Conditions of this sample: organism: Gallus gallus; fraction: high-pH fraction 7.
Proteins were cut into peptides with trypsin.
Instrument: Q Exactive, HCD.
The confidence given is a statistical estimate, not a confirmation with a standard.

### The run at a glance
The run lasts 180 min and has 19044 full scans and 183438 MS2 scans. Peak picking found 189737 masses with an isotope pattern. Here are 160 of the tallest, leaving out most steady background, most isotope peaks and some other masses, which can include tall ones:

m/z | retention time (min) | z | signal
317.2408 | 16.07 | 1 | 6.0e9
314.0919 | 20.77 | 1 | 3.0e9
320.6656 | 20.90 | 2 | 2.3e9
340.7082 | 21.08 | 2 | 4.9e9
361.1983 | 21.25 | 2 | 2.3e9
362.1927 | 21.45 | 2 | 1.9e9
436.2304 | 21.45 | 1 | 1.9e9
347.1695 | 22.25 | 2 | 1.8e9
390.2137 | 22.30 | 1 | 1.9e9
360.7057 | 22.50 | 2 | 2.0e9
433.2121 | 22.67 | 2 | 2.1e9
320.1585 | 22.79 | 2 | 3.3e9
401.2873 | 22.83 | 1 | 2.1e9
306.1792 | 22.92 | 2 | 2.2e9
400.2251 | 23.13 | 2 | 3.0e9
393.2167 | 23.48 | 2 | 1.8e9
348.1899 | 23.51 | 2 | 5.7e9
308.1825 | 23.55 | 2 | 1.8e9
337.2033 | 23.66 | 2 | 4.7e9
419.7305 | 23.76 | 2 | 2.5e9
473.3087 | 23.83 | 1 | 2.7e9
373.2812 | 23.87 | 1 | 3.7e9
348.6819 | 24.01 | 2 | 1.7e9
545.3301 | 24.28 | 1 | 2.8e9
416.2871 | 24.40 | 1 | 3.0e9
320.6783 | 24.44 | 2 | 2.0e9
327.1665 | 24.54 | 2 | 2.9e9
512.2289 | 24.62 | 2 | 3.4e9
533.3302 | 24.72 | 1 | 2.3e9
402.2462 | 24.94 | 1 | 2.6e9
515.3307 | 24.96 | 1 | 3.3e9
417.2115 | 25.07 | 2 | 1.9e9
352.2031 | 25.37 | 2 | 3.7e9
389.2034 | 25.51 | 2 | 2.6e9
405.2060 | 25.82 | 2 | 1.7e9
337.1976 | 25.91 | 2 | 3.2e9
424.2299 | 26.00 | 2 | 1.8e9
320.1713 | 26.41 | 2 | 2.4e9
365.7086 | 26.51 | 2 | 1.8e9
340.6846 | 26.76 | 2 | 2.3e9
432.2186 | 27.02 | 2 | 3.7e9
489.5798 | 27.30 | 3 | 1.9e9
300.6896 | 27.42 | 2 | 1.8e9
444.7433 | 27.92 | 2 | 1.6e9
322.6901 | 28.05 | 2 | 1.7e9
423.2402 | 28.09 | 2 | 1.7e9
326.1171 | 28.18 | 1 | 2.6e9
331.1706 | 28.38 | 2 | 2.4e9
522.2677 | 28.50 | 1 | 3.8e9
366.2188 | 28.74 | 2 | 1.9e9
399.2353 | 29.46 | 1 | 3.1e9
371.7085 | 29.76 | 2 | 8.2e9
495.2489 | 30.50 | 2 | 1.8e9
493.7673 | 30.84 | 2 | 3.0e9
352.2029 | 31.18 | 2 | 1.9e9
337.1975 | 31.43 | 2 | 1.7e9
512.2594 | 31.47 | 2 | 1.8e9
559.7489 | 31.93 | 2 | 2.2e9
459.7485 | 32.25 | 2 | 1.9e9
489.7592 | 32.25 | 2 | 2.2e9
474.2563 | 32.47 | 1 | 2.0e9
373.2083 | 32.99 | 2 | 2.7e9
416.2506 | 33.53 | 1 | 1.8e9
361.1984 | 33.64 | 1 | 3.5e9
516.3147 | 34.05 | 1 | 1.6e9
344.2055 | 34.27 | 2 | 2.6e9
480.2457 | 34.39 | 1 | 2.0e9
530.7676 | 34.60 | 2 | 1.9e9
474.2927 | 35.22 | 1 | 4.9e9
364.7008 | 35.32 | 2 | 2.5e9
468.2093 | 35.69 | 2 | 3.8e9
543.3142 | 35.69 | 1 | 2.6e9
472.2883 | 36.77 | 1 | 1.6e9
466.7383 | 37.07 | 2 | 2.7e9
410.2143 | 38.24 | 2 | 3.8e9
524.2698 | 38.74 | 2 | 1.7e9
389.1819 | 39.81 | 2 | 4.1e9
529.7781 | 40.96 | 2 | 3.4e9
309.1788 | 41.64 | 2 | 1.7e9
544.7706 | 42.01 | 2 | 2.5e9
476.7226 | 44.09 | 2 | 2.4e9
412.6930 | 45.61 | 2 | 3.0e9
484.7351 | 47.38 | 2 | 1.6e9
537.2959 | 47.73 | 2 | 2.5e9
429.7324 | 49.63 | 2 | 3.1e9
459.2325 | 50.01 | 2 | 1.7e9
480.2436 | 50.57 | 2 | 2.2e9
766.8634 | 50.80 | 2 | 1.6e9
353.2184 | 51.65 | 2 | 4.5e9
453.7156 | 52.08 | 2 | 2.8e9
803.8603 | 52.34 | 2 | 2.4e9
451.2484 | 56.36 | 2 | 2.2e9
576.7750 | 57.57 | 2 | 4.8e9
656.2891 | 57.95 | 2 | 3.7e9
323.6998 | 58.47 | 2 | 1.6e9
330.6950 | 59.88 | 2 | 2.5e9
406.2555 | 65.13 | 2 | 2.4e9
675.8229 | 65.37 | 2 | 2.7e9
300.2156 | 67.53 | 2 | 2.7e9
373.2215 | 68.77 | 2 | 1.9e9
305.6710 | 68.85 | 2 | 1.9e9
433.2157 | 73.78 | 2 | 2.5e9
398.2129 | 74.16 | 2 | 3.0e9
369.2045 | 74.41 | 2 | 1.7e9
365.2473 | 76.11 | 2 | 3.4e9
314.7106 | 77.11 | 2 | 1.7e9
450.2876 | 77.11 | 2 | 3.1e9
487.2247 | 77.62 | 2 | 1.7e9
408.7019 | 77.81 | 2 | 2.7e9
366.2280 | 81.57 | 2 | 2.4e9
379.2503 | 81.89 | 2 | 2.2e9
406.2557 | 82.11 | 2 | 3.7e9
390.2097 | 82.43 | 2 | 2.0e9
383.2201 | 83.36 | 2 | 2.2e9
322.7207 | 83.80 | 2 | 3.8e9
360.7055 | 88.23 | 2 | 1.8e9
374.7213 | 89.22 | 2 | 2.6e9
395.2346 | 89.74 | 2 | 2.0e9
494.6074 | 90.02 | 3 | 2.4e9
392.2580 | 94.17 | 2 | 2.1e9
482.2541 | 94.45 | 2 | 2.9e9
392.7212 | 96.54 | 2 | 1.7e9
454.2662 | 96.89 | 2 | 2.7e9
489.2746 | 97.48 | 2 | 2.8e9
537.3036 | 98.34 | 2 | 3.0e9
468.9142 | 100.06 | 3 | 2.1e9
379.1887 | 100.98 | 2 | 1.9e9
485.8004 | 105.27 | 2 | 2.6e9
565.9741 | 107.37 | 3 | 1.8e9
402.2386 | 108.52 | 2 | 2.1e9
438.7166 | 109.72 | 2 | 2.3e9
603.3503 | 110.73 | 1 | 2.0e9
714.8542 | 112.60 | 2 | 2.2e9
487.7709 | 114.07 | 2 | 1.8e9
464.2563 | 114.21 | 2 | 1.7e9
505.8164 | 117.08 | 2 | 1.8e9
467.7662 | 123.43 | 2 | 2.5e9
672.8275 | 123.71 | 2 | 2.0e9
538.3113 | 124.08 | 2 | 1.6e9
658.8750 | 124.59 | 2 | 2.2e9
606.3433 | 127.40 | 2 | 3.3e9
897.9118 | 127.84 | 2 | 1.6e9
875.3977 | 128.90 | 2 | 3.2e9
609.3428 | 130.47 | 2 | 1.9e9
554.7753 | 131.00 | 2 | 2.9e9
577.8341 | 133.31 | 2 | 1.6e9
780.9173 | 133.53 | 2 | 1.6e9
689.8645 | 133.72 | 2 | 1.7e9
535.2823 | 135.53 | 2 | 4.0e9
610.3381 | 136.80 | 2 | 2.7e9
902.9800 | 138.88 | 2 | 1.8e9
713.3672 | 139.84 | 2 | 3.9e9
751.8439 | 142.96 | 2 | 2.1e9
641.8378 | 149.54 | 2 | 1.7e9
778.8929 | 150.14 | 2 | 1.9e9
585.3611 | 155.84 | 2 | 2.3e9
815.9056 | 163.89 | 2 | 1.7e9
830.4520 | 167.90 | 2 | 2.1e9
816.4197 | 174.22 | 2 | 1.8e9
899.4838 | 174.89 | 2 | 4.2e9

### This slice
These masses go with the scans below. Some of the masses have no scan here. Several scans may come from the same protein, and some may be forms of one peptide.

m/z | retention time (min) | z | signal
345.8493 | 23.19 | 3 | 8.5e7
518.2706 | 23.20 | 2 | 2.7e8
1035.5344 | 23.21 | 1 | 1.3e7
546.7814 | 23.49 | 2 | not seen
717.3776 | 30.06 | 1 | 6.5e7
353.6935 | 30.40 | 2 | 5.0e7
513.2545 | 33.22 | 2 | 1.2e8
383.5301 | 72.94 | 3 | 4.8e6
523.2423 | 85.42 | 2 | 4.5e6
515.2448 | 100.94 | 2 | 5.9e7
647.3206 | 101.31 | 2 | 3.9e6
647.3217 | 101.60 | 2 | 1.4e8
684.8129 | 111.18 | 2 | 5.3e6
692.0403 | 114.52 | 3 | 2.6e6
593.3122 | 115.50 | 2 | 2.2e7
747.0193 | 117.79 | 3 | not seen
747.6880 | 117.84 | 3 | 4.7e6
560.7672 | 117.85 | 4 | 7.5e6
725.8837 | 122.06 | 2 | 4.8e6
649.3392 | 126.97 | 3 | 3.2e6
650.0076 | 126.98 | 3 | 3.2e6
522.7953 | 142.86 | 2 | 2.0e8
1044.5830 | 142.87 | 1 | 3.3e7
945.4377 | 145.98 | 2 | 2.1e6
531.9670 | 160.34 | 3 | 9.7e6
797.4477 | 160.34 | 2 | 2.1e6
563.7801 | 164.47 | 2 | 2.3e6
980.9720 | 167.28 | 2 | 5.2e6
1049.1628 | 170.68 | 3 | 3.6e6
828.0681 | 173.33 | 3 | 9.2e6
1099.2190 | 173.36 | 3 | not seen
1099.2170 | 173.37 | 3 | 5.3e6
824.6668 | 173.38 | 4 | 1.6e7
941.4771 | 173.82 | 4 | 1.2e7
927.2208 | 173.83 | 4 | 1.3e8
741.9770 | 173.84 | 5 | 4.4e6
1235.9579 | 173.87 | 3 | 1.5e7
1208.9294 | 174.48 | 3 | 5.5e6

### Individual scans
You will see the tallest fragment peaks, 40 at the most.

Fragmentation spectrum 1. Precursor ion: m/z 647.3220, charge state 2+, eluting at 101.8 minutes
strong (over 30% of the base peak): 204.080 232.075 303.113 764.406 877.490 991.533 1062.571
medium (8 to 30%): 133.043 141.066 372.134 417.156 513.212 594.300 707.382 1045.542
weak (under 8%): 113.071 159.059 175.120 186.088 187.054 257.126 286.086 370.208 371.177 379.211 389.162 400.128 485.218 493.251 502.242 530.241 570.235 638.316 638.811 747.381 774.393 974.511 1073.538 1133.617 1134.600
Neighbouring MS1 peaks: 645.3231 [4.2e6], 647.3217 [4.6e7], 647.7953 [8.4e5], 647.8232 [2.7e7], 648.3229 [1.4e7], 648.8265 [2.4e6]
Peak annotations:
- a1+, 133.04
- y1+, 175.12
- AN internal, 186.09
- a2+, 204.08
- b2+, 232.08
- AAN internal, 257.13
- b3+, 303.11
- AANL internal, 370.21
- y3+, 379.21
- a4+, 389.16
- b4-NH3+, 400.13
- b4+, 417.16
- y4+, 493.25
- a5+, 502.24
- b5-NH3+, 513.21
- b5+, 530.24
- b6-NH3+, 570.24
- y5+, 594.30
- p-H2O++, 638.32
- p-NH3++, 638.81
- y6+, 707.38
- y7-NH3+, 747.38
- y7+, 764.41
- y8+, 877.49
- y9-NH3+, 974.51
- y9+, 991.53
- y10-NH3+, 1045.54
- y10+, 1062.57
- y11+, 1133.62
Candidate peptides:
- C[Carbamidomethyl]AANLGLTNGFR, almost certain
Protein: Protein kinase C inhibitor (chPKCI, Q9I882)

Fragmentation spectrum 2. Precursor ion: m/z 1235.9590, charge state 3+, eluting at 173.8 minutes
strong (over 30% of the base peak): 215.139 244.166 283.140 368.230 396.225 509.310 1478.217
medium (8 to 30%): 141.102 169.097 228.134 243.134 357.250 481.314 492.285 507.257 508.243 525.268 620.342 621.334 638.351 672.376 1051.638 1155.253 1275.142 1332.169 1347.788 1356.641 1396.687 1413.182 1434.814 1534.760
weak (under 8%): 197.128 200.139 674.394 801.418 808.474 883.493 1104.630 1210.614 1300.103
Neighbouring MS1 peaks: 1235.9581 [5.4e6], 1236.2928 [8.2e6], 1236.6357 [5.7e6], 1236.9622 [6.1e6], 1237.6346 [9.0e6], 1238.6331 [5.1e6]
Peak annotations:
- PA-CO internal, 141.10
- PA internal, 169.10
- NI-CO internal, 200.14
- a2+, 215.14
- NI internal, 228.13
- b2+, 243.13
- y2+, 244.17
- PAN internal, 283.14
- y3+, 357.25
- IPAN internal, 396.23
- b5-H2O+, 507.26
- b5-NH3+, 508.24
- PANII internal, 509.31
- b5+, 525.27
- b6-H2O+, 620.34
- b6+, 638.35
- PANIIY internal, 672.38
- y12++, 674.39
- y9+, 1051.64
- y30+++, 1155.25
- y23++, 1332.17
- y12+, 1347.79
- y24++, 1396.69
- y13+, 1434.81
- y25++, 1478.22
- y26++, 1534.76
Candidate peptides:
- EIPANIIYEDEQC[Carbamidomethyl]LAFHDISPQAPTHFLVIPK, highly likely
Protein: Protein kinase C inhibitor (chPKCI, Q9I882)

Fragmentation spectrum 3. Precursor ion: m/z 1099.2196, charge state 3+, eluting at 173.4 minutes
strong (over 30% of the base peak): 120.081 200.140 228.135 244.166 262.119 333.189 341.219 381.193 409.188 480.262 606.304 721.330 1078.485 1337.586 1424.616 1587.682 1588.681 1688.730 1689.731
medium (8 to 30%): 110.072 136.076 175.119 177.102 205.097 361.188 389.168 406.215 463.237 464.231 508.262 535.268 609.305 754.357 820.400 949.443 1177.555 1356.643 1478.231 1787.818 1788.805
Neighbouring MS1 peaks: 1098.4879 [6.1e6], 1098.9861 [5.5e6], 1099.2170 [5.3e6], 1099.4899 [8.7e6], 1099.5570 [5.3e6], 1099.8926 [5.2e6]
Peak annotations:
- imm. H, 110.07
- imm. F, 120.08
- a2+, 200.14
- b2+, 228.14
- b3+, 341.22
- y28++, 1478.23
Candidate peptides:
- NLIGGNSWIRPAPTHFKRASTSISNNANGNT, about even
- NIIYEDEQC[Carbamidomethyl]LAFHDISPQAPTHFLVIPK, less likely
Different peptides fit this precursor.

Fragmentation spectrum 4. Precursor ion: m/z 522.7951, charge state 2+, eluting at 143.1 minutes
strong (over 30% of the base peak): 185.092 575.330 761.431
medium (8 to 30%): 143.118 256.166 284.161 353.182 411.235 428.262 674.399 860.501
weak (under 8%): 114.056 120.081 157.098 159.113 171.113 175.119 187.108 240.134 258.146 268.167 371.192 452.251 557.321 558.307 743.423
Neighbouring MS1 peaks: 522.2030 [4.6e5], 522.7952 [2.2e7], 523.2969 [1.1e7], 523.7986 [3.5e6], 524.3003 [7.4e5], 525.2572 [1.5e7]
Peak annotations:
- b1+, 114.06
- imm. F, 120.08
- AV-CO internal, 143.12
- a2+, 157.10
- VS-CO internal, 159.11
- AV internal, 171.11
- y1+, 175.12
- b2+, 185.09
- VS internal, 187.11
- AVS-H2O internal, 240.13
- a3+, 256.17
- AVS internal, 258.15
- b3+, 284.16
- b4-H2O+, 353.18
- b4+, 371.19
- y4-NH3+, 411.24
- y4+, 428.26
- b5-H2O+, 452.25
- y5-NH3+, 558.31
- y5+, 575.33
- y6+, 674.40
- y7-H2O+, 743.42
- y7+, 761.43
- y8+, 860.50
Candidate peptides:
- [Acetyl]-AAVSVFPGVR, almost certain
Protein: Histone-arginine methyltransferase CARM1 (PRMT4, A0A2D3I4C6)

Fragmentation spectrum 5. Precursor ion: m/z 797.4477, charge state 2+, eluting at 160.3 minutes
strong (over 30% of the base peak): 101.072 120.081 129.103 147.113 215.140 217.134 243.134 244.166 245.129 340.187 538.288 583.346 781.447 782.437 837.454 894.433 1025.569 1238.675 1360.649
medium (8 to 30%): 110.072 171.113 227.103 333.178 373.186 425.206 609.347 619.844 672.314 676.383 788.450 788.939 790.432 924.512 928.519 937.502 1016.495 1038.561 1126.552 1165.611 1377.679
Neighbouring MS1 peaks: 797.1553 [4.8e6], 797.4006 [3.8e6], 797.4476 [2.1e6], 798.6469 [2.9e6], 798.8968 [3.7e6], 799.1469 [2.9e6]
Peak annotations:
- imm. H, 110.07
- y1-H2O+, 129.10
- y1+, 147.11
- a2+, 215.14
- b2+, 243.13
- y3+, 333.18
- y11++, 619.84
- y12++, 676.38
- p-H2O++, 788.45
- p-NH3++, 788.94
- y8+, 924.51
- y9+, 1038.56
- y11+, 1238.68
Candidate peptides:
- EIISLNHLLEVGEK, highly likely
Protein: Aftiphilin (AFTPH, A0A8V0YZK1)
Probable co-eluting peptide: RPINQIDSSDSFKPSDPFQPFPTPEIPK (4+, m/z 796.90): y2+ 244.17, y5+ 583.35, b5+ 609.35, y7+ 781.45, b7+ 837.45, y8+ 928.52, y9+ 1025.57, b10+ 1126.55, b12+ 1360.65

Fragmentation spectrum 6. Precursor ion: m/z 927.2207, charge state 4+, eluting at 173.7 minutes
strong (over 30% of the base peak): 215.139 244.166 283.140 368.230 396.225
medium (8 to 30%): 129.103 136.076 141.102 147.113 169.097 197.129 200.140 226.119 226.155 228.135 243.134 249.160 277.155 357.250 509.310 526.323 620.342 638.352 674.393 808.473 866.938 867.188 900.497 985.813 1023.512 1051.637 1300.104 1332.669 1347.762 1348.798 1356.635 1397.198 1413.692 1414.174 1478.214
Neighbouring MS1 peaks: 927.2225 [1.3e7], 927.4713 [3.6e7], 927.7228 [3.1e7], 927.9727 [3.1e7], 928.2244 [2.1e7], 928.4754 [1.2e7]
The same neutral mass as scan 2, in a different charge state and at about the same time. Recurring here: scan 2's b2+, b6+, y2+, y3+, y9+, y12++ and y25++.
Peak annotations:
- y1-H2O+, 129.10
- imm. Y, 136.08
- PA-CO internal, 141.10
- y1+, 147.11
- PA internal, 169.10
- NI-CO internal, 200.14
- a2+, 215.14
- PQ internal, 226.12
- y2-H2O+, 226.16
- NI internal, 228.14
- b2+, 243.13
- y2+, 244.17
- IY-CO internal, 249.16
- IY internal, 277.16
- PAN internal, 283.14
- y3+, 357.25
- IPAN internal, 396.23
- PANII internal, 509.31
- y9++, 526.32
- b6-H2O+, 620.34
- b6+, 638.35
- y12++, 674.39
- y16++, 900.50
- y25+++, 985.81
- y26+++, 1023.51
- y9+, 1051.64
- y25++, 1478.21
Candidate peptides:
- EIPANIIYEDEQC[Carbamidomethyl]LAFHDISPQAPTHFLVIPK, highly likely
Protein: Protein kinase C inhibitor (chPKCI, Q9I882)

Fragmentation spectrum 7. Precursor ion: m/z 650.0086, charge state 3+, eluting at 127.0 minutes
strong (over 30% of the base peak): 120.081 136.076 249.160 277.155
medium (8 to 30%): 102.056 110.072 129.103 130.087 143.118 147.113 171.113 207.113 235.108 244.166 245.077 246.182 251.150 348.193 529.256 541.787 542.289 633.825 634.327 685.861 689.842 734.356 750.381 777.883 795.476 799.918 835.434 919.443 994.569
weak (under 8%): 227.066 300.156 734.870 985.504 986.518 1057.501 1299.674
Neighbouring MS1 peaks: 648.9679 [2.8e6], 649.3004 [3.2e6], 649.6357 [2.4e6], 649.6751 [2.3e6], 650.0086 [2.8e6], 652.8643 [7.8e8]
Peak annotations:
- imm. E, 102.06
- imm. H, 110.07
- y1-H2O+, 129.10
- y1-NH3+, 130.09
- imm. Y, 136.08
- AV-CO internal, 143.12
- y1+, 147.11
- AV internal, 171.11
- YA-CO internal, 207.11
- YA internal, 235.11
- y2+, 246.18
- a2+, 249.16
- b2+, 277.16
- AVE internal, 300.16
- b3+, 348.19
- y13++, 685.86
- y14++, 750.38
- y7+, 795.48
- y15++, 799.92
- y16++, 835.43
- y9+, 994.57
- y12+, 1299.67
Candidate peptides:
- IYAVEASSMAQHAEVLVK via the M+2 peak, almost certain
Protein: Histone-arginine methyltransferase CARM1 (PRMT4, A0A2D3I4C6)

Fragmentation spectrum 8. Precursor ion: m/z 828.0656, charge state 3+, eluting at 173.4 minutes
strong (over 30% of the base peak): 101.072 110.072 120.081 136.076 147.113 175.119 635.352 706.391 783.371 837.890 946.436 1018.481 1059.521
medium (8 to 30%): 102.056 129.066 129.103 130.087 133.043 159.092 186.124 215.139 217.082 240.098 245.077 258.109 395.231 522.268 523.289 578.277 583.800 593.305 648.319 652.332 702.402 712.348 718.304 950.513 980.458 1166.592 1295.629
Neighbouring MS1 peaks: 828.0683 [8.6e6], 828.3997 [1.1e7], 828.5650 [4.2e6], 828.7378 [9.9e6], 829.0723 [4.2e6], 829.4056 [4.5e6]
Peak annotations:
- imm. Q, 101.07
- imm. E, 102.06
- imm. H, 110.07
- imm. F, 120.08
- y1-H2O+, 129.10
- y1-NH3+, 130.09
- imm. Y, 136.08
- y1+, 147.11
- TD internal, 217.08
- EQ-H2O internal, 240.10
- DE internal, 245.08
- EQ internal, 258.11
- y3+, 395.23
- b5+, 522.27
- y4+, 523.29
- b11++, 583.80
- b6+, 635.35
- b12++, 648.32
- y5+, 652.33
- b7+, 706.39
- b13++, 712.35
- PFTDEQ internal, 718.30
- y6+, 783.37
- y7+, 946.44
- b9+, 950.51
- b17++, 980.46
- y8+, 1059.52
- b11+, 1166.59
- b12+, 1295.63
Candidate peptides:
- IGDVHLAPFTDEQLYMEQFTK, highly likely
Protein: Histone-arginine methyltransferase CARM1 (PRMT4, A0A2D3I4C6)

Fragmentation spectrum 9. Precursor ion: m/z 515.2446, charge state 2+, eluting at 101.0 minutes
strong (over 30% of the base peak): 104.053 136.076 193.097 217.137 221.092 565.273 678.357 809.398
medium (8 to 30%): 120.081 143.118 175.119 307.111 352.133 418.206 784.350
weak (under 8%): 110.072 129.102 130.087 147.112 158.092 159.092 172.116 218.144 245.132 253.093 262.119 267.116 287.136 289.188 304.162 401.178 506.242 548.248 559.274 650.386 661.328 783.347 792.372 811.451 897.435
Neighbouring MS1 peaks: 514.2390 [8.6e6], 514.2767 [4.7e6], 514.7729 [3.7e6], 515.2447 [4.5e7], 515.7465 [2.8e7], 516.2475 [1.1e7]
Peak annotations:
- imm. M, 104.05
- imm. F, 120.08
- imm. Y, 136.08
- y1-NH3+, 158.09
- y1+, 175.12
- a2+, 193.10
- ML-CO internal, 217.14
- b2+, 221.09
- ML internal, 245.13
- FN internal, 262.12
- y2-NH3+, 287.14
- y2+, 304.16
- b3+, 352.13
- y3-NH3+, 401.18
- y3+, 418.21
- p-H2O++, 506.24
- y4-NH3+, 548.25
- y4+, 565.27
- y5-NH3+, 661.33
- y5+, 678.36
- y6-NH3+, 792.37
- y6+, 809.40
Candidate peptides:
- GYMLFNER, almost certain
Protein: Histone-arginine methyltransferase CARM1 (PRMT4, A0A2D3I4C6)

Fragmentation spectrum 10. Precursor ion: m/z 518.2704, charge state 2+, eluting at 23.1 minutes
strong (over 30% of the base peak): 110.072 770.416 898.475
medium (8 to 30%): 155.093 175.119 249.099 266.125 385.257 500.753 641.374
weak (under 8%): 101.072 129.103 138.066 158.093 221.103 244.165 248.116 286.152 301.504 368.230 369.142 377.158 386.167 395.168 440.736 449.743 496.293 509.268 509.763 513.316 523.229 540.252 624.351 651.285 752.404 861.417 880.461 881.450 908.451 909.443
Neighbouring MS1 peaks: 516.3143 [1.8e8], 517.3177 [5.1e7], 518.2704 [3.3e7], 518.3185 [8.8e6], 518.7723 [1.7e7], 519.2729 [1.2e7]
Peak annotations:
- imm. Q, 101.07
- imm. H, 110.07
- y1-NH3+, 158.09
- y1+, 175.12
- b2-H2O+, 248.12
- b2-NH3+, 249.10
- b2+, 266.13
- y3-NH3+, 368.23
- b3-H2O+, 377.16
- y3+, 385.26
- QEQ internal, 386.17
- b3+, 395.17
- y7-H2O++, 440.74
- y7++, 449.74
- y4-NH3+, 496.29
- p-H2O++, 509.27
- p-NH3++, 509.76
- y4+, 513.32
- b4+, 523.23
- y5-NH3+, 624.35
- y5+, 641.37
- b5+, 651.29
- y6-H2O+, 752.40
- y6+, 770.42
- b7+, 861.42
- y7-H2O+, 880.46
- y7-NH3+, 881.45
- y7+, 898.48
Candidate peptides:
- HQEQQPLR, almost certain
Protein: Histone-arginine methyltransferase CARM1 (PRMT4, A0A2D3I4C6)

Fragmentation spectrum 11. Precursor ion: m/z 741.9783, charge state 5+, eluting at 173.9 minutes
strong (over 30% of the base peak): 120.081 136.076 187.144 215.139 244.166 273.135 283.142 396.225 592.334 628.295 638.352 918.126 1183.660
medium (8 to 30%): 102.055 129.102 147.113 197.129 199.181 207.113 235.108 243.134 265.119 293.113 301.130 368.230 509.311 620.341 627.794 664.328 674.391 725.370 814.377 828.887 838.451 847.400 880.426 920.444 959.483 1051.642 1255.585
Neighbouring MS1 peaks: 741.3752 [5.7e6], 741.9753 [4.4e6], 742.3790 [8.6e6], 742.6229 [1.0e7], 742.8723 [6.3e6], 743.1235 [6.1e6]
Same neutral mass as scan 2, in a different charge state and at about the same time. The peaks in common include scan 2's b2+, b6+, y2+ and y12++.
Peak annotations:
- a1+, 102.06
- imm. F, 120.08
- y1-H2O+, 129.10
- imm. Y, 136.08
- y1+, 147.11
- a2+, 215.14
- b2+, 243.13
- y2+, 244.17
- PAN internal, 283.14
- IPAN internal, 396.23
- PANII internal, 509.31
- b6-H2O+, 620.34
- b6+, 638.35
- y12++, 674.39
Candidate peptides:
- EIPANIIYEDEQC[Carbamidomethyl]LAFHDISPQAPTHFLVIPK, about even
Protein: Protein kinase C inhibitor (chPKCI, Q9I882), if the peptide is right

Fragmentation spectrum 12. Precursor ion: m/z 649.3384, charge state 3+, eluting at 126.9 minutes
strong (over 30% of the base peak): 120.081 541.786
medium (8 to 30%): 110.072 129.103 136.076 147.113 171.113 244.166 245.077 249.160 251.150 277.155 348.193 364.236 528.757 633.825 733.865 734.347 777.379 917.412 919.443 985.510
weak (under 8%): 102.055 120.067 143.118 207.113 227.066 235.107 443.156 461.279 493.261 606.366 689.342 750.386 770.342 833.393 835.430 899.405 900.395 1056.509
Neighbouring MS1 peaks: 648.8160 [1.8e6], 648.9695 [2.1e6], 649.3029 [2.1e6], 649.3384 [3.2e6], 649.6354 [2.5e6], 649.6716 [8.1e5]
Peak annotations:
- imm. E, 102.06
- imm. H, 110.07
- y1-H2O+, 129.10
- imm. Y, 136.08
- y1+, 147.11
- a2+, 249.16
- b2+, 277.16
- b3+, 348.19
- y14++, 750.39
- y16++, 835.43
Candidate peptides:
- IYAVEASSMAQHAEVLVK, about even
Protein: Histone-arginine methyltransferase CARM1 (PRMT4, A0A2D3I4C6), if the peptide is right

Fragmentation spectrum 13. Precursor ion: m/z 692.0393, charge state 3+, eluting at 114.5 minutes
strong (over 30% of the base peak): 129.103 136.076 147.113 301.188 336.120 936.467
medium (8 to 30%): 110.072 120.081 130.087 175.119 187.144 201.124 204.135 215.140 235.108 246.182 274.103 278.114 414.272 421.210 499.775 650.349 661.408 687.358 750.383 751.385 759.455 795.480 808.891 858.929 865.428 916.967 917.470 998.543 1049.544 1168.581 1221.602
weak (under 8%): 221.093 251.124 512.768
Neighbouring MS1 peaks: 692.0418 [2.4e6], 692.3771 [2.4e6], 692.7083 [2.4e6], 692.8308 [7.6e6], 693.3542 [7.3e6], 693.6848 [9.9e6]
Peak annotations:
- imm. H, 110.07
- y1-H2O+, 129.10
- y1-NH3+, 130.09
- imm. Y, 136.08
- y1+, 147.11
- y2+, 246.18
- y14++, 750.38
- y7+, 795.48
- b15++, 808.89
- y17++, 916.97
- y17++ iso1, 917.47
Candidate peptides:
- KIYAVEASSMAQHAEVLVK, highly likely
Protein: Histone-arginine methyltransferase CARM1 (PRMT4, A0A2D3I4C6)

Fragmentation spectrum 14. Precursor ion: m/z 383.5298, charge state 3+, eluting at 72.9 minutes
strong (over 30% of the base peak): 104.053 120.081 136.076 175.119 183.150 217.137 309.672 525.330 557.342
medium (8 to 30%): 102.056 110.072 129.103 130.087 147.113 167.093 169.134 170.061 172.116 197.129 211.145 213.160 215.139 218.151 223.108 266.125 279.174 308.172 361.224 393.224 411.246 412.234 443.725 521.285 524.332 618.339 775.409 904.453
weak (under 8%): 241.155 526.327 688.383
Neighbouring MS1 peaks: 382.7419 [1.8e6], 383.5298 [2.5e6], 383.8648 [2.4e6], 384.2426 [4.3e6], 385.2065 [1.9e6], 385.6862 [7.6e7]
Peak annotations:
- imm. E, 102.06
- imm. M, 104.05
- imm. H, 110.07
- y1-H2O+, 129.10
- y1-NH3+, 130.09
- imm. Y, 136.08
- y1+, 147.11
- a2+, 217.14
- y2+, 218.15
- y3+, 412.23
- y7-H2O++, 443.73
- y5+, 688.38
- y6+, 775.41
- y7+, 904.45
Candidate peptides:
- MLESYLH[Carbamidomethyl]AK, highly likely
Protein: Histone-arginine methyltransferase CARM1 (PRMT4, A0A2D3I4C6)

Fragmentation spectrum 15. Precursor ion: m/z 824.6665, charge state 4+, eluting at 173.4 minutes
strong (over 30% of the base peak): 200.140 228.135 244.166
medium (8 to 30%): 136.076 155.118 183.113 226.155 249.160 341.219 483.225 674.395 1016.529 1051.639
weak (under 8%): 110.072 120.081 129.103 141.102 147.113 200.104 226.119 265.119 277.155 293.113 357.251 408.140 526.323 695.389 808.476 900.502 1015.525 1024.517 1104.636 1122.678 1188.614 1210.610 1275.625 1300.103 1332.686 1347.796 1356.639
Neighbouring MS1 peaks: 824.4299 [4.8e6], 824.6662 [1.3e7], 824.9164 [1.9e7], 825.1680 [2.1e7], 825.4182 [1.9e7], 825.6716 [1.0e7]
Compared with scan 6, the neutral mass is about 410.22 Da lighter. The peaks in common include scan 6's y1+, y2+, y3+, y9+, y9++, y12++ and y16++. Shifted by that mass: that scan's b6+ to 228.14 (b2+ here).
Peak annotations:
- imm. H, 110.07
- imm. F, 120.08
- y1-H2O+, 129.10
- imm. Y, 136.08
- y1+, 147.11
- QA internal, 200.10
- a2+, 200.14
- PQ internal, 226.12
- y2-H2O+, 226.16
- b2+, 228.14
- y2+, 244.17
- IY-CO internal, 249.16
- YE-CO internal, 265.12
- IY internal, 277.16
- YE internal, 293.11
- b3+, 341.22
- y3+, 357.25
- YED internal, 408.14
- y9++, 526.32
- y12++, 674.40
- PTHFLV internal, 695.39
- y16++, 900.50
- y9+, 1051.64
- y10+, 1122.68
Candidate peptides:
- NIIYEDEQC[Carbamidomethyl]LAFHDISPQAPTHFLVIPK, highly likely
Protein: Protein kinase C inhibitor (chPKCI, Q9I882)

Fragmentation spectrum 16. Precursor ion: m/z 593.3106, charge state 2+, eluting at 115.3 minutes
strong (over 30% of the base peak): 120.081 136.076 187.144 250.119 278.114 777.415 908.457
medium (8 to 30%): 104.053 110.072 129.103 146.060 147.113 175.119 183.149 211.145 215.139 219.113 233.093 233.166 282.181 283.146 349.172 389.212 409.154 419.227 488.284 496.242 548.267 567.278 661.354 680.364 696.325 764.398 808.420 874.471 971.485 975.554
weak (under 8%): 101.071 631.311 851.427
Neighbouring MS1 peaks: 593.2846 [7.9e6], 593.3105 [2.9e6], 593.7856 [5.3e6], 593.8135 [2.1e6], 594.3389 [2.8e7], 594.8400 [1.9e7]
Peak annotations:
- imm. F, 120.08
- y1-H2O+, 129.10
- imm. Y, 136.08
- y1+, 147.11
- a2+, 187.14
- b2+, 215.14
- y4+, 419.23
- y5+, 548.27
- y6+, 661.35
- y7+, 808.42
- y8+, 971.49
Candidate peptides:
- TLYFLESANK, almost certain
Protein: Large ribosomal subunit protein mL37 (MRPL37, Q5ZI69)

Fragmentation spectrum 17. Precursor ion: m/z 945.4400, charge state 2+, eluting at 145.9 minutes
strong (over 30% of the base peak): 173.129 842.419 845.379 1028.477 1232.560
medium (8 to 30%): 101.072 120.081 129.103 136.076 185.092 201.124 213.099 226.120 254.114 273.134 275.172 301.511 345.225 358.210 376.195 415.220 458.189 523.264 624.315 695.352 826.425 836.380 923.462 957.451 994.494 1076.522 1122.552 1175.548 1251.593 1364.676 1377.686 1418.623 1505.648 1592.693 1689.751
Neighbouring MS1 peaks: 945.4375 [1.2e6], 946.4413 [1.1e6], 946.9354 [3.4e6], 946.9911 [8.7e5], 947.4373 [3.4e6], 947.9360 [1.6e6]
Peak annotations:
- imm. F, 120.08
- a2+, 173.13
- PS internal, 185.09
- b2+, 201.12
- y3+, 376.20
- PSSGE internal, 458.19
- y4+, 523.26
- y5+, 624.32
- y6+, 695.35
- y16-H2O++, 836.38
- y7+, 842.42
- y16++, 845.38
- y8+, 957.45
- y9+, 1028.48
- y10+, 1175.55
- y11+, 1232.56
- y13+, 1418.62
- y14+, 1505.65
- y15+, 1592.69
- y16+, 1689.75
Candidate peptides:
- SIPSSGEGFADFATFSNR, almost certain
Protein: Aftiphilin (AFTPH, A0A8V0YZK1)

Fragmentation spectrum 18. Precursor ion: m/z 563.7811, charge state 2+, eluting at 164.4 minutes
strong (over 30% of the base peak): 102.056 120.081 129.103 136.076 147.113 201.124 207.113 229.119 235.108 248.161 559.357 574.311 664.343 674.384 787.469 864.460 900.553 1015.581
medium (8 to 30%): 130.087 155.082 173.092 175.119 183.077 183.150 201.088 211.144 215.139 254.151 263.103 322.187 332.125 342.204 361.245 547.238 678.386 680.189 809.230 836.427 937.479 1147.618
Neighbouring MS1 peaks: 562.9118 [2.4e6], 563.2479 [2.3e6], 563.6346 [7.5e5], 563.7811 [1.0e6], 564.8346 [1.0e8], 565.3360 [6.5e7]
Peak annotations:
- imm. F, 120.08
- y1+, 175.12
- a2+, 235.11
- b2+, 263.10
- y2+, 322.19
- b3-H2O+, 332.13
- y5+, 664.34
- y7+, 864.46
Candidate peptides:
- DFSILNDFR, almost certain
Protein: Serpin family D member 1 (SERPIND1, A0A8V0ZRE8)

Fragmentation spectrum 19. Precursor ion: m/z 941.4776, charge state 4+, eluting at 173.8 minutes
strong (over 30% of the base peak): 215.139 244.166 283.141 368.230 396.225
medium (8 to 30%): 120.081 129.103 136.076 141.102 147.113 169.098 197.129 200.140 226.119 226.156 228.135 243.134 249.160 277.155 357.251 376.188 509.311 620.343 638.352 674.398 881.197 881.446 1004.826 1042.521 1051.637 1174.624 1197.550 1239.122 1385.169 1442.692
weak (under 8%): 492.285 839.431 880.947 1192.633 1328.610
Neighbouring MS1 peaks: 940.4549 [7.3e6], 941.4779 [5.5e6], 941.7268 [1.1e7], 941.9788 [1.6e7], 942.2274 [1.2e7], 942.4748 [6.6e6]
Peak annotations:
- imm. F, 120.08
- y1-H2O+, 129.10
- imm. Y, 136.08
- y1+, 147.11
- a2+, 215.14
- y2-H2O+, 226.16
- b2+, 243.13
- y2+, 244.17
- PAN internal, 283.14
- y3+, 357.25
- IPAN internal, 396.23
- PANII internal, 509.31
- b6-H2O+, 620.34
- b6+, 638.35
- y12++, 674.40
- y30++++, 880.95
- y30++++ iso1, 881.20
- y30++++ iso2, 881.45
- y25+++, 1004.83
- y26+++, 1042.52
- y9+, 1051.64
- y20++, 1174.62
Candidate peptides:
- EIPANIIYEDEQC[Carbamidomethyl]LAFH[Carbamidomethyl]DISPQAPTHFLVIPK, less likely
Protein: Protein kinase C inhibitor (chPKCI, Q9I882), if the peptide is right

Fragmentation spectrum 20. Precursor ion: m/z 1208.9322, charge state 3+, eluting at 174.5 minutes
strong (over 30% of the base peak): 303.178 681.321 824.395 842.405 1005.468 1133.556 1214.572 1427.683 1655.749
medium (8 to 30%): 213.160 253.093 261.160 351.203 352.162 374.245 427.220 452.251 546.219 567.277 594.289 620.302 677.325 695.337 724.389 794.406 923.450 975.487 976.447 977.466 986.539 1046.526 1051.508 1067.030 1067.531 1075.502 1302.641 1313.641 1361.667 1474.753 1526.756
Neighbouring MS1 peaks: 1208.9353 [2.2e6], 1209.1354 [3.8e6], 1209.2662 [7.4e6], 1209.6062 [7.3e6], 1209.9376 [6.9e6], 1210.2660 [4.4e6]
Peak annotations:
- VL internal, 213.16
- b2+, 253.09
- y3+, 351.20
- b3+, 352.16
- PTID internal, 427.22
- y4+, 452.25
- y5+, 567.28
- b5+, 594.29
- b6-H2O+, 677.33
- y6+, 681.32
- b6+, 695.34
- y7+, 794.41
- b7-H2O+, 824.40
- b7+, 842.41
- y8+, 923.45
- b8+, 1005.47
- y9+, 1051.51
- y10+, 1214.57
- b11+, 1302.64
- y11+, 1313.64
- y12+, 1427.68
- y13+, 1526.76
Candidate peptides:
- DHVLETFYPISPTIDLQEVNVYQELNDTGFK, almost certain
Protein: Large ribosomal subunit protein mL37 (MRPL37, Q5ZI69)

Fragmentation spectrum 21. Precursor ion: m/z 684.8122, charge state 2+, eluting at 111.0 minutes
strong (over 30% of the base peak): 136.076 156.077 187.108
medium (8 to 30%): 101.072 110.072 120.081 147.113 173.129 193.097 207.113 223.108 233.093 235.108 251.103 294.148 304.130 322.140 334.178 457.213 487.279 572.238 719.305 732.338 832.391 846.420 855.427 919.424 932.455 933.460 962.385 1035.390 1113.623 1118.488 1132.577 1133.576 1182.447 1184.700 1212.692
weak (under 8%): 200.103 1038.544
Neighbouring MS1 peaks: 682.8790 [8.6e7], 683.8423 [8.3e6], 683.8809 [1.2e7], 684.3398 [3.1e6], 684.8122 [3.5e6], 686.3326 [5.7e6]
Peak annotations:
- imm. Q, 101.07
- imm. F, 120.08
- imm. Y, 136.08
- y1+, 147.11
- a2+, 223.11
- b2-H2O+, 233.09
- b2+, 251.10
- y2+, 294.15
- b3-H2O+, 304.13
- b3+, 322.14
- y3+, 457.21
- y4+, 572.24
- y5+, 719.31
- y6+, 832.39
- y7-CH4SO+, 855.43
- y7+, 919.42
Candidate peptides:
- YSAQSLFDYM[Oxidation]K, almost certain
Protein: Tubulin-specific chaperone D (TBCD, A0A8V1AI94)

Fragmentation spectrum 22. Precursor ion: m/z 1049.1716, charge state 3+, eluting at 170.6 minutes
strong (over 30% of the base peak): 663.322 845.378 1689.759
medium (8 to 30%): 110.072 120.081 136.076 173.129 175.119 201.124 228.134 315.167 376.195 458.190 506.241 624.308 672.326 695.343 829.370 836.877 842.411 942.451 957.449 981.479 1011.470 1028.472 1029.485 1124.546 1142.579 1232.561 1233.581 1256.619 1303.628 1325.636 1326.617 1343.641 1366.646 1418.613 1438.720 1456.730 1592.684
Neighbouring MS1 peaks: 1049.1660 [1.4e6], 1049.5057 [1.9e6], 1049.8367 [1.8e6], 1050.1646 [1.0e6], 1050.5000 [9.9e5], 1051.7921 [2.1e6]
Against scan 17, the neutral mass is about 1255.63 Da heavier. Recurring here: scan 17's y7+, y8+, y9+, y11+, y13+, y15+, y16+ and y16++. Moved by the same mass: that scan's b2+ to 1456.73 (b14+ here).
Peak annotations:
- imm. H, 110.07
- imm. F, 120.08
- a2+, 173.13
- y1+, 175.12
- b2+, 201.12
- LN internal, 228.13
- SLN internal, 315.17
- y3+, 376.20
- PSSGE internal, 458.19
- y4-NH3+, 506.24
- y5+, 624.31
- b13-H2O++, 663.32
- b13++, 672.33
- y6+, 695.34
- b8+, 829.37
- y16-NH3++, 836.88
- y7+, 842.41
- y16++, 845.38
- b9+, 942.45
- y8+, 957.45
- b10-H2O+, 1011.47
- y9+, 1028.47
- b10+, 1029.49
- b11-H2O+, 1124.55
- b11+, 1142.58
- y11+, 1232.56
- b12+, 1256.62
- b13-H2O+, 1325.64
- b13-NH3+, 1326.62
- b13+, 1343.64
- y13+, 1418.61
- b14-H2O+, 1438.72
- b14+, 1456.73
- y15+, 1592.68
- y16+, 1689.76
Candidate peptides:
- TVSSHSTELSLNSIPSSGEGFADFATFSNR, highly likely
Protein: Aftiphilin (AFTPH, A0A8V0YZK1)

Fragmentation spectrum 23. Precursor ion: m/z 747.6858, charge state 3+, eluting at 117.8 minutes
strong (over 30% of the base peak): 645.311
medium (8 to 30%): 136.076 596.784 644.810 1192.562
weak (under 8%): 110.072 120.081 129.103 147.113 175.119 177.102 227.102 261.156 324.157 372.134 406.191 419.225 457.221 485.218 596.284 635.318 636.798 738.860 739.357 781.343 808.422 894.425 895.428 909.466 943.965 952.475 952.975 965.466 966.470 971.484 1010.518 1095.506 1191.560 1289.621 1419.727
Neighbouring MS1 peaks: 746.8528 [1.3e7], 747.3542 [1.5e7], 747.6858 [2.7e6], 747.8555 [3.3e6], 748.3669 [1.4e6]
Peak annotations:
- imm. H, 110.07
- imm. F, 120.08
- y1-H2O+, 129.10
- imm. Y, 136.08
- y1+, 147.11
- y2+, 261.16
- y4+, 419.23
- y16+++, 635.32
- y7+, 808.42
- y15-NH3++, 895.43
- y16-NH3++, 943.97
- y16++, 952.48
- y16++ iso1, 952.98
- y8+, 971.48
- y12+, 1419.73
Candidate peptides:
- DGYPYSHPHTLYFLESANK via the M+2 peak, highly likely
Protein: Large ribosomal subunit protein mL37 (MRPL37, Q5ZI69)

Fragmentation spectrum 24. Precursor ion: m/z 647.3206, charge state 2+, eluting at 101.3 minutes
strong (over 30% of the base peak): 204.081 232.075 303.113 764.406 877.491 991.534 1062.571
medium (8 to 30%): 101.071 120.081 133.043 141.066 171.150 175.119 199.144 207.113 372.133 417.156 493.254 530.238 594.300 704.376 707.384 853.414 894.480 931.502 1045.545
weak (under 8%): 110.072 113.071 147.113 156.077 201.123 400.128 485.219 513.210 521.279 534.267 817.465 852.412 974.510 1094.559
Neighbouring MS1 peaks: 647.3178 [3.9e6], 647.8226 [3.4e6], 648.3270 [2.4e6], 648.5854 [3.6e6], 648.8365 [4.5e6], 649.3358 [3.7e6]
Same precursor as scan 1. The peaks in common include that scan's y1+, y4+, y5+, y6+, y7+, y8+, y9+ and y10+.
Peak annotations:
- imm. F, 120.08
- a1+, 133.04
- y1+, 175.12
- a2+, 204.08
- b2+, 232.08
- b3+, 303.11
- b4-NH3+, 400.13
- b4+, 417.16
- y4+, 493.25
- b5-NH3+, 513.21
- b5+, 530.24
- y5+, 594.30
- y6+, 707.38
- y7+, 764.41
- y8+, 877.49
- y9-NH3+, 974.51
- y9+, 991.53
- y10-NH3+, 1045.55
- y10+, 1062.57
Candidate peptides:
- C[Carbamidomethyl]AANLGLTNGFR, almost certain
Protein: Protein kinase C inhibitor (chPKCI, Q9I882)

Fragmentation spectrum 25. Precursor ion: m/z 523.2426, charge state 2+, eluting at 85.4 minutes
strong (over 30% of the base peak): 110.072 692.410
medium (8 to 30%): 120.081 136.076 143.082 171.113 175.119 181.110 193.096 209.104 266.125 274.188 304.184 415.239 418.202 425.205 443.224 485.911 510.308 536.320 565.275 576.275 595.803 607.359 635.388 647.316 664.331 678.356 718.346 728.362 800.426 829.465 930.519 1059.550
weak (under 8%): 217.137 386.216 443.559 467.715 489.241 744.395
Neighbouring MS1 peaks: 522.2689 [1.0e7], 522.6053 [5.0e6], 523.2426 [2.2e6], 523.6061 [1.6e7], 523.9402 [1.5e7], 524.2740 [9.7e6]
Compared with scan 9, the neutral mass is about 16.00 Da heavier. The peaks in common include scan 9's y1+, y3+, y4+ and y5+.
Peak annotations:
- imm. F, 120.08
- imm. Y, 136.08
- y1+, 175.12
- a2+, 193.10
- y3+, 418.20
- y4+, 565.28
- y5+, 678.36
Candidate peptides:
- GYM[Oxidation]LFNER, highly likely
Protein: Histone-arginine methyltransferase CARM1 (PRMT4, A0A2D3I4C6)

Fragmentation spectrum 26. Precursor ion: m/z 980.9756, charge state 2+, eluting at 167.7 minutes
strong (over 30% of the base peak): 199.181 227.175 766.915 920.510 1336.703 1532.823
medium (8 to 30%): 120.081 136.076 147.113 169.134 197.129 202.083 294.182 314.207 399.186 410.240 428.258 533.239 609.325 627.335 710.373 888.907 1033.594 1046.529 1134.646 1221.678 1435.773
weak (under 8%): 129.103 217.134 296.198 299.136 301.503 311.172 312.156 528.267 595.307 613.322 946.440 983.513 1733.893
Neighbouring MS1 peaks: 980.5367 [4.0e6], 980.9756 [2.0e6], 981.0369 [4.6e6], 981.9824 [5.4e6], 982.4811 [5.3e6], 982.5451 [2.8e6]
Peak annotations:
- imm. F, 120.08
- y1-H2O+, 129.10
- imm. Y, 136.08
- y1+, 147.11
- y14++, 888.91
- y7+, 946.44
Candidate peptides:
- LAPFTDEQLYMEQFTK, about even
Protein: Histone-arginine methyltransferase CARM1 (PRMT4, A0A2D3I4C6), if the peptide is right

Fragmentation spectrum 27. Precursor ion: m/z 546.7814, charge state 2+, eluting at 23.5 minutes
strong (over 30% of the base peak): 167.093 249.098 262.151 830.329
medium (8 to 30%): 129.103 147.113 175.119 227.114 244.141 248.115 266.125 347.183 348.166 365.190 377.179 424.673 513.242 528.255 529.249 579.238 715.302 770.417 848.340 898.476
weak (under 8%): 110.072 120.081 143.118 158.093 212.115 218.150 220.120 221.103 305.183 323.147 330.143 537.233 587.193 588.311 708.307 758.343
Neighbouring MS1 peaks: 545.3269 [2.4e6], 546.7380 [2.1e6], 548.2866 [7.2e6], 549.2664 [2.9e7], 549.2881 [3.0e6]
Against scan 10, the neutral mass is about 57.02 Da heavier. Shared peaks include scan 10's y1+, y6+ and y7+. Moved by the same mass: that scan's b2+ to 323.15, b5+ to 708.31.
Peak annotations:
- imm. H, 110.07
- y1-NH3+, 158.09
- a1+, 167.09
- y1+, 175.12
- b2+, 323.15
- b5+, 708.31
- y6+, 770.42
- y7+, 898.48
Candidate peptides:
- H[Carbamidomethyl]QEQQPLR, about even
- [Carbamidomethyl]-HQEQQPLR, less likely
The fragments leave the site open.
Protein: Histone-arginine methyltransferase CARM1 (PRMT4, A0A2D3I4C6), if the peptide is right

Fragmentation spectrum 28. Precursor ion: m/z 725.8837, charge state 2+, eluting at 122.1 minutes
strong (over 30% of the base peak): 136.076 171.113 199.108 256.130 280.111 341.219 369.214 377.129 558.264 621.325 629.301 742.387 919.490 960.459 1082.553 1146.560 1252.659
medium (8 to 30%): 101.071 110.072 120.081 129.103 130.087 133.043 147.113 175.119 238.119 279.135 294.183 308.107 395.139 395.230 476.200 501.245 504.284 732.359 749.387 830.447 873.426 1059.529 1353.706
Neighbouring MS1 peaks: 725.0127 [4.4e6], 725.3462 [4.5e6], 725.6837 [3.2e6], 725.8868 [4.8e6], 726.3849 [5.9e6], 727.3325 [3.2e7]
Peak annotations:
- imm. Q, 101.07
- imm. F, 120.08
- y1-H2O+, 129.10
- y1-NH3+, 130.09
- imm. Y, 136.08
- y1+, 147.11
- a2+, 171.11
- b2+, 199.11
- b3-H2O+, 238.12
- b3+, 256.13
- y2+, 294.18
- a4+, 341.22
- b4+, 369.21
- y3+, 395.23
- y5+, 621.33
- y6-NH3+, 732.36
- y6+, 749.39
- b8+, 830.45
- y8+, 919.49
- y9+, 1082.55
- y11+, 1252.66
- y12+, 1353.71
Candidate peptides:
- PTGIYGLQPETFK, almost certain
Protein: Large ribosomal subunit protein mL37 (MRPL37, Q5ZI69)

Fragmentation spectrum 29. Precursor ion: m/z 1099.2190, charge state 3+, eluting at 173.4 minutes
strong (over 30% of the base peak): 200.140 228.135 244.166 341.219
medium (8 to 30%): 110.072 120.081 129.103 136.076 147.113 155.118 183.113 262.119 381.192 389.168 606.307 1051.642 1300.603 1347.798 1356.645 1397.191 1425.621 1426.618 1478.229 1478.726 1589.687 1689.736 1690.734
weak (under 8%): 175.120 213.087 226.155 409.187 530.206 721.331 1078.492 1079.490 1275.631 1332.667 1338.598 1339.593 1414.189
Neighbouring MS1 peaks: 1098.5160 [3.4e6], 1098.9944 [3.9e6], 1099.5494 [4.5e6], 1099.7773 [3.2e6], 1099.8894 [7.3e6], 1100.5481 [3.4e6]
The same neutral mass as scan 15, in a different charge state and at about the same time. Shared peaks include scan 15's b2+, b3+, y1+, y2+ and y9+.
Peak annotations:
- imm. H, 110.07
- imm. F, 120.08
- y1-H2O+, 129.10
- imm. Y, 136.08
- y1+, 147.11
- a2+, 200.14
- y2-H2O+, 226.16
- b2+, 228.14
- y2+, 244.17
- b3+, 341.22
- y9+, 1051.64
- b18-H2O++, 1078.49
- y25++, 1478.23
- y25++ iso1, 1478.73
Candidate peptides:
- NIIYEDEQC[Carbamidomethyl]LAFHDISPQAPTHFLVIPK, about even
Protein: Protein kinase C inhibitor (chPKCI, Q9I882), if the peptide is right

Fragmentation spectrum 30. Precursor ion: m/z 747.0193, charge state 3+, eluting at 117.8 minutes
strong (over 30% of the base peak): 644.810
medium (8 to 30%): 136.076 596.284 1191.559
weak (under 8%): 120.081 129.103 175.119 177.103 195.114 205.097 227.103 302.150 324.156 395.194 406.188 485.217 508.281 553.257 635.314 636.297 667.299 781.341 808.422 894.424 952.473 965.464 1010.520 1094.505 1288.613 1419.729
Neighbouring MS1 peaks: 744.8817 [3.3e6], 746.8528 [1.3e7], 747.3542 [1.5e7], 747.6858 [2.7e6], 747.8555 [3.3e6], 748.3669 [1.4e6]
Peak annotations:
- imm. F, 120.08
- y1-H2O+, 129.10
- imm. Y, 136.08
- y16+++, 635.31
- y7+, 808.42
- y16++, 952.47
- y12+, 1419.73
Candidate peptides:
- DGYPYSHPHTLYFLESANK, about even
Protein: Large ribosomal subunit protein mL37 (MRPL37, Q5ZI69), if the peptide is right
Probable co-eluting peptide: GFPPEAINNFC[Carbamidomethyl]AR (2+, m/z 746.85): y1+ 175.12, b2+ 205.10, b3+ 302.15, y3+ 406.19, y4+ 553.26, y5+ 667.30, y6+ 781.34, y7+ 894.42, y8+ 965.46, y9+ 1094.51, y10+ 1191.56, y11+ 1288.61

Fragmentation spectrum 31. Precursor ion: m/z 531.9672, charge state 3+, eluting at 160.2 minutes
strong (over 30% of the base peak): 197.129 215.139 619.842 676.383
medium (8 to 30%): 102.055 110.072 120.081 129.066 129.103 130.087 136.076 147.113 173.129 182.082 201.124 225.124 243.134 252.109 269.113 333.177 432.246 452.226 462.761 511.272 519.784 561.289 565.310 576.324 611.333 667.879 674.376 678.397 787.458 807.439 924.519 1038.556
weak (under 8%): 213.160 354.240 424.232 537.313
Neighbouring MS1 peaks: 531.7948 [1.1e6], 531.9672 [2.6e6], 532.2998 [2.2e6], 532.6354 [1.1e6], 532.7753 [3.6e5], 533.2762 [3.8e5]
Same neutral mass as scan 5, at another charge and at about the same time. The peaks in common include scan 5's b2+, y1+, y3+, y8+, y9+, y11++ and y12++.
Peak annotations:
- a1+, 102.06
- imm. H, 110.07
- y1-H2O+, 129.10
- y1-NH3+, 130.09
- y1+, 147.11
- IS-CO internal, 173.13
- IS internal, 201.12
- a2+, 215.14
- b2-H2O+, 225.12
- b2+, 243.13
- NH internal, 252.11
- y3+, 333.18
- y4+, 432.25
- SLNH internal, 452.23
- y8++, 462.76
- y9-NH3++, 511.27
- y9++, 519.78
- y5+, 561.29
- y10++, 576.32
- y11-NH3++, 611.33
- y11++, 619.84
- y6+, 674.38
- y12++, 676.38
- y7+, 787.46
- b7+, 807.44
- y8+, 924.52
- y9+, 1038.56
Candidate peptides:
- EIISLNHLLEVGEK, almost certain
Protein: Aftiphilin (AFTPH, A0A8V0YZK1)

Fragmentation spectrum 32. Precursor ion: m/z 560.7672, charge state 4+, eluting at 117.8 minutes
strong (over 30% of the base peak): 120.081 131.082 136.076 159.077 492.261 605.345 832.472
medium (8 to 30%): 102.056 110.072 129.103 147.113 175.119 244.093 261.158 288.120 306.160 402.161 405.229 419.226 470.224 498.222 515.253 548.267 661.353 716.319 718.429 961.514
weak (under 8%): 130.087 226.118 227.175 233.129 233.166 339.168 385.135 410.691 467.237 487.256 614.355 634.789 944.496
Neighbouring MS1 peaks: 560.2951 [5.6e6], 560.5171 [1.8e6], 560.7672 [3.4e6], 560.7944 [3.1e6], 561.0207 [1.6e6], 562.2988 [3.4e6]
Peak annotations:
- imm. E, 102.06
- imm. H, 110.07
- imm. F, 120.08
- y1-H2O+, 129.10
- y1-NH3+, 130.09
- y2++, 131.08
- imm. Y, 136.08
- y1+, 147.11
- y2+, 261.16
- ESA internal, 288.12
- ESAN internal, 402.16
- y4+, 419.23
- y5+, 548.27
- b11++, 634.79
- y6+, 661.35
- b12++, 716.32
Candidate peptides:
- DGYPYSHPHTLYFLESANK via the M+1 peak, highly likely
Protein: Large ribosomal subunit protein mL37 (MRPL37, Q5ZI69)

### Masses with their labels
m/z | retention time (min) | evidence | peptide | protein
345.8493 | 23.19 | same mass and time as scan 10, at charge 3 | HQEQQPLR | PRMT4
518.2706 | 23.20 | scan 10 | HQEQQPLR | PRMT4
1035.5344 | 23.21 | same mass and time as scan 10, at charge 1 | HQEQQPLR | PRMT4
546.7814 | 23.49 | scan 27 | H[Carbamidomethyl]QEQQPLR (uncertain) | PRMT4, if the peptide is right
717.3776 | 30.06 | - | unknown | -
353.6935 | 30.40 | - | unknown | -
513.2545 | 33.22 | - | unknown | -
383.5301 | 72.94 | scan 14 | MLESYLH[Carbamidomethyl]AK | PRMT4
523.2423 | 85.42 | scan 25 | GYM[Oxidation]LFNER | PRMT4
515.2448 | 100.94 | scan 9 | GYMLFNER | PRMT4
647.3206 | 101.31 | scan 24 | C[Carbamidomethyl]AANLGLTNGFR | chPKCI
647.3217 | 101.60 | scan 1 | C[Carbamidomethyl]AANLGLTNGFR | chPKCI
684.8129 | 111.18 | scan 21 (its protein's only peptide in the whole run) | YSAQSLFDYM[Oxidation]K | TBCD (rests on one peptide)
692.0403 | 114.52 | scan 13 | KIYAVEASSMAQHAEVLVK | PRMT4
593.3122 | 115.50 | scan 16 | TLYFLESANK | MRPL37
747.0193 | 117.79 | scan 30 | DGYPYSHPHTLYFLESANK (uncertain) | MRPL37, if the peptide is right
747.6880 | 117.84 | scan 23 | DGYPYSHPHTLYFLESANK via the M+2 peak | MRPL37
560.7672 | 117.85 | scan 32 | DGYPYSHPHTLYFLESANK via the M+1 peak | MRPL37
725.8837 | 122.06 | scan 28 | PTGIYGLQPETFK | MRPL37
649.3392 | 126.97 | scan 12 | IYAVEASSMAQHAEVLVK (uncertain) | PRMT4, if the peptide is right
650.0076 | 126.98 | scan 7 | IYAVEASSMAQHAEVLVK via the M+2 peak | PRMT4
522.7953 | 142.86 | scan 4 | [Acetyl]-AAVSVFPGVR | PRMT4
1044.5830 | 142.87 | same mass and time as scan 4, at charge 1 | [Acetyl]-AAVSVFPGVR | PRMT4
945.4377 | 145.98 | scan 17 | SIPSSGEGFADFATFSNR | AFTPH
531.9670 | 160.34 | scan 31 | EIISLNHLLEVGEK | AFTPH
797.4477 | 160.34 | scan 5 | EIISLNHLLEVGEK | AFTPH
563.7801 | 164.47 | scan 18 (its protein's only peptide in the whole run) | DFSILNDFR | SERPIND1 (rests on one peptide)
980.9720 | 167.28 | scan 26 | LAPFTDEQLYMEQFTK (uncertain) | PRMT4, if the peptide is right
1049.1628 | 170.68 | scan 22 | TVSSHSTELSLNSIPSSGEGFADFATFSNR | AFTPH
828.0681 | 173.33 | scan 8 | IGDVHLAPFTDEQLYMEQFTK | PRMT4
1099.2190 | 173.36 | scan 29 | NIIYEDEQC[Carbamidomethyl]LAFHDISPQAPTHFLVIPK (uncertain) | chPKCI, if the peptide is right
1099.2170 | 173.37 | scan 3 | NLIGGNSWIRPAPTHFKRASTSISNNANGNT (uncertain) | -
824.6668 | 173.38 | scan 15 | NIIYEDEQC[Carbamidomethyl]LAFHDISPQAPTHFLVIPK | chPKCI
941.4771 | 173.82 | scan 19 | EIPANIIYEDEQC[Carbamidomethyl]LAFH[Carbamidomethyl]DISPQAPTHFLVIPK (only a guess) | chPKCI, if the peptide is right
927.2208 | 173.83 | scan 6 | EIPANIIYEDEQC[Carbamidomethyl]LAFHDISPQAPTHFLVIPK | chPKCI
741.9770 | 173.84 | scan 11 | EIPANIIYEDEQC[Carbamidomethyl]LAFHDISPQAPTHFLVIPK (uncertain) | chPKCI, if the peptide is right
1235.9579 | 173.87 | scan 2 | EIPANIIYEDEQC[Carbamidomethyl]LAFHDISPQAPTHFLVIPK | chPKCI
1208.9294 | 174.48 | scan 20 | DHVLETFYPISPTIDLQEVNVYQELNDTGFK | MRPL37

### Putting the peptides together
- Scans 1, 2, 6, 15 and 24: 3 peptides of Protein kinase C inhibitor (chPKCI, Q9I882). These scans cover residues 26-57 and 84-95 of its 126 residues. Scans 11, 19 and 29 may belong here too.
- Scans 4, 7, 8, 9, 10, 13, 14 and 25: 7 peptides of Histone-arginine methyltransferase CARM1 (PRMT4, A0A2D3I4C6). These scans cover residues 2-11, 25-32, 184-202, 235-251 and 264-284 of its 580 residues. Scans 12, 26 and 27 may belong here too.
- Scans 5, 17, 22 and 31: 3 peptides of Aftiphilin (AFTPH, A0A8V0YZK1). These scans cover residues 206-235 and 618-631 of its 882 residues.
- Scans 16, 20, 23, 28 and 32: 4 peptides of Large ribosomal subunit protein mL37 (MRPL37, Q5ZI69). These scans cover residues 256-305 and 406-418 of its 429 residues. Scan 30 may belong here too.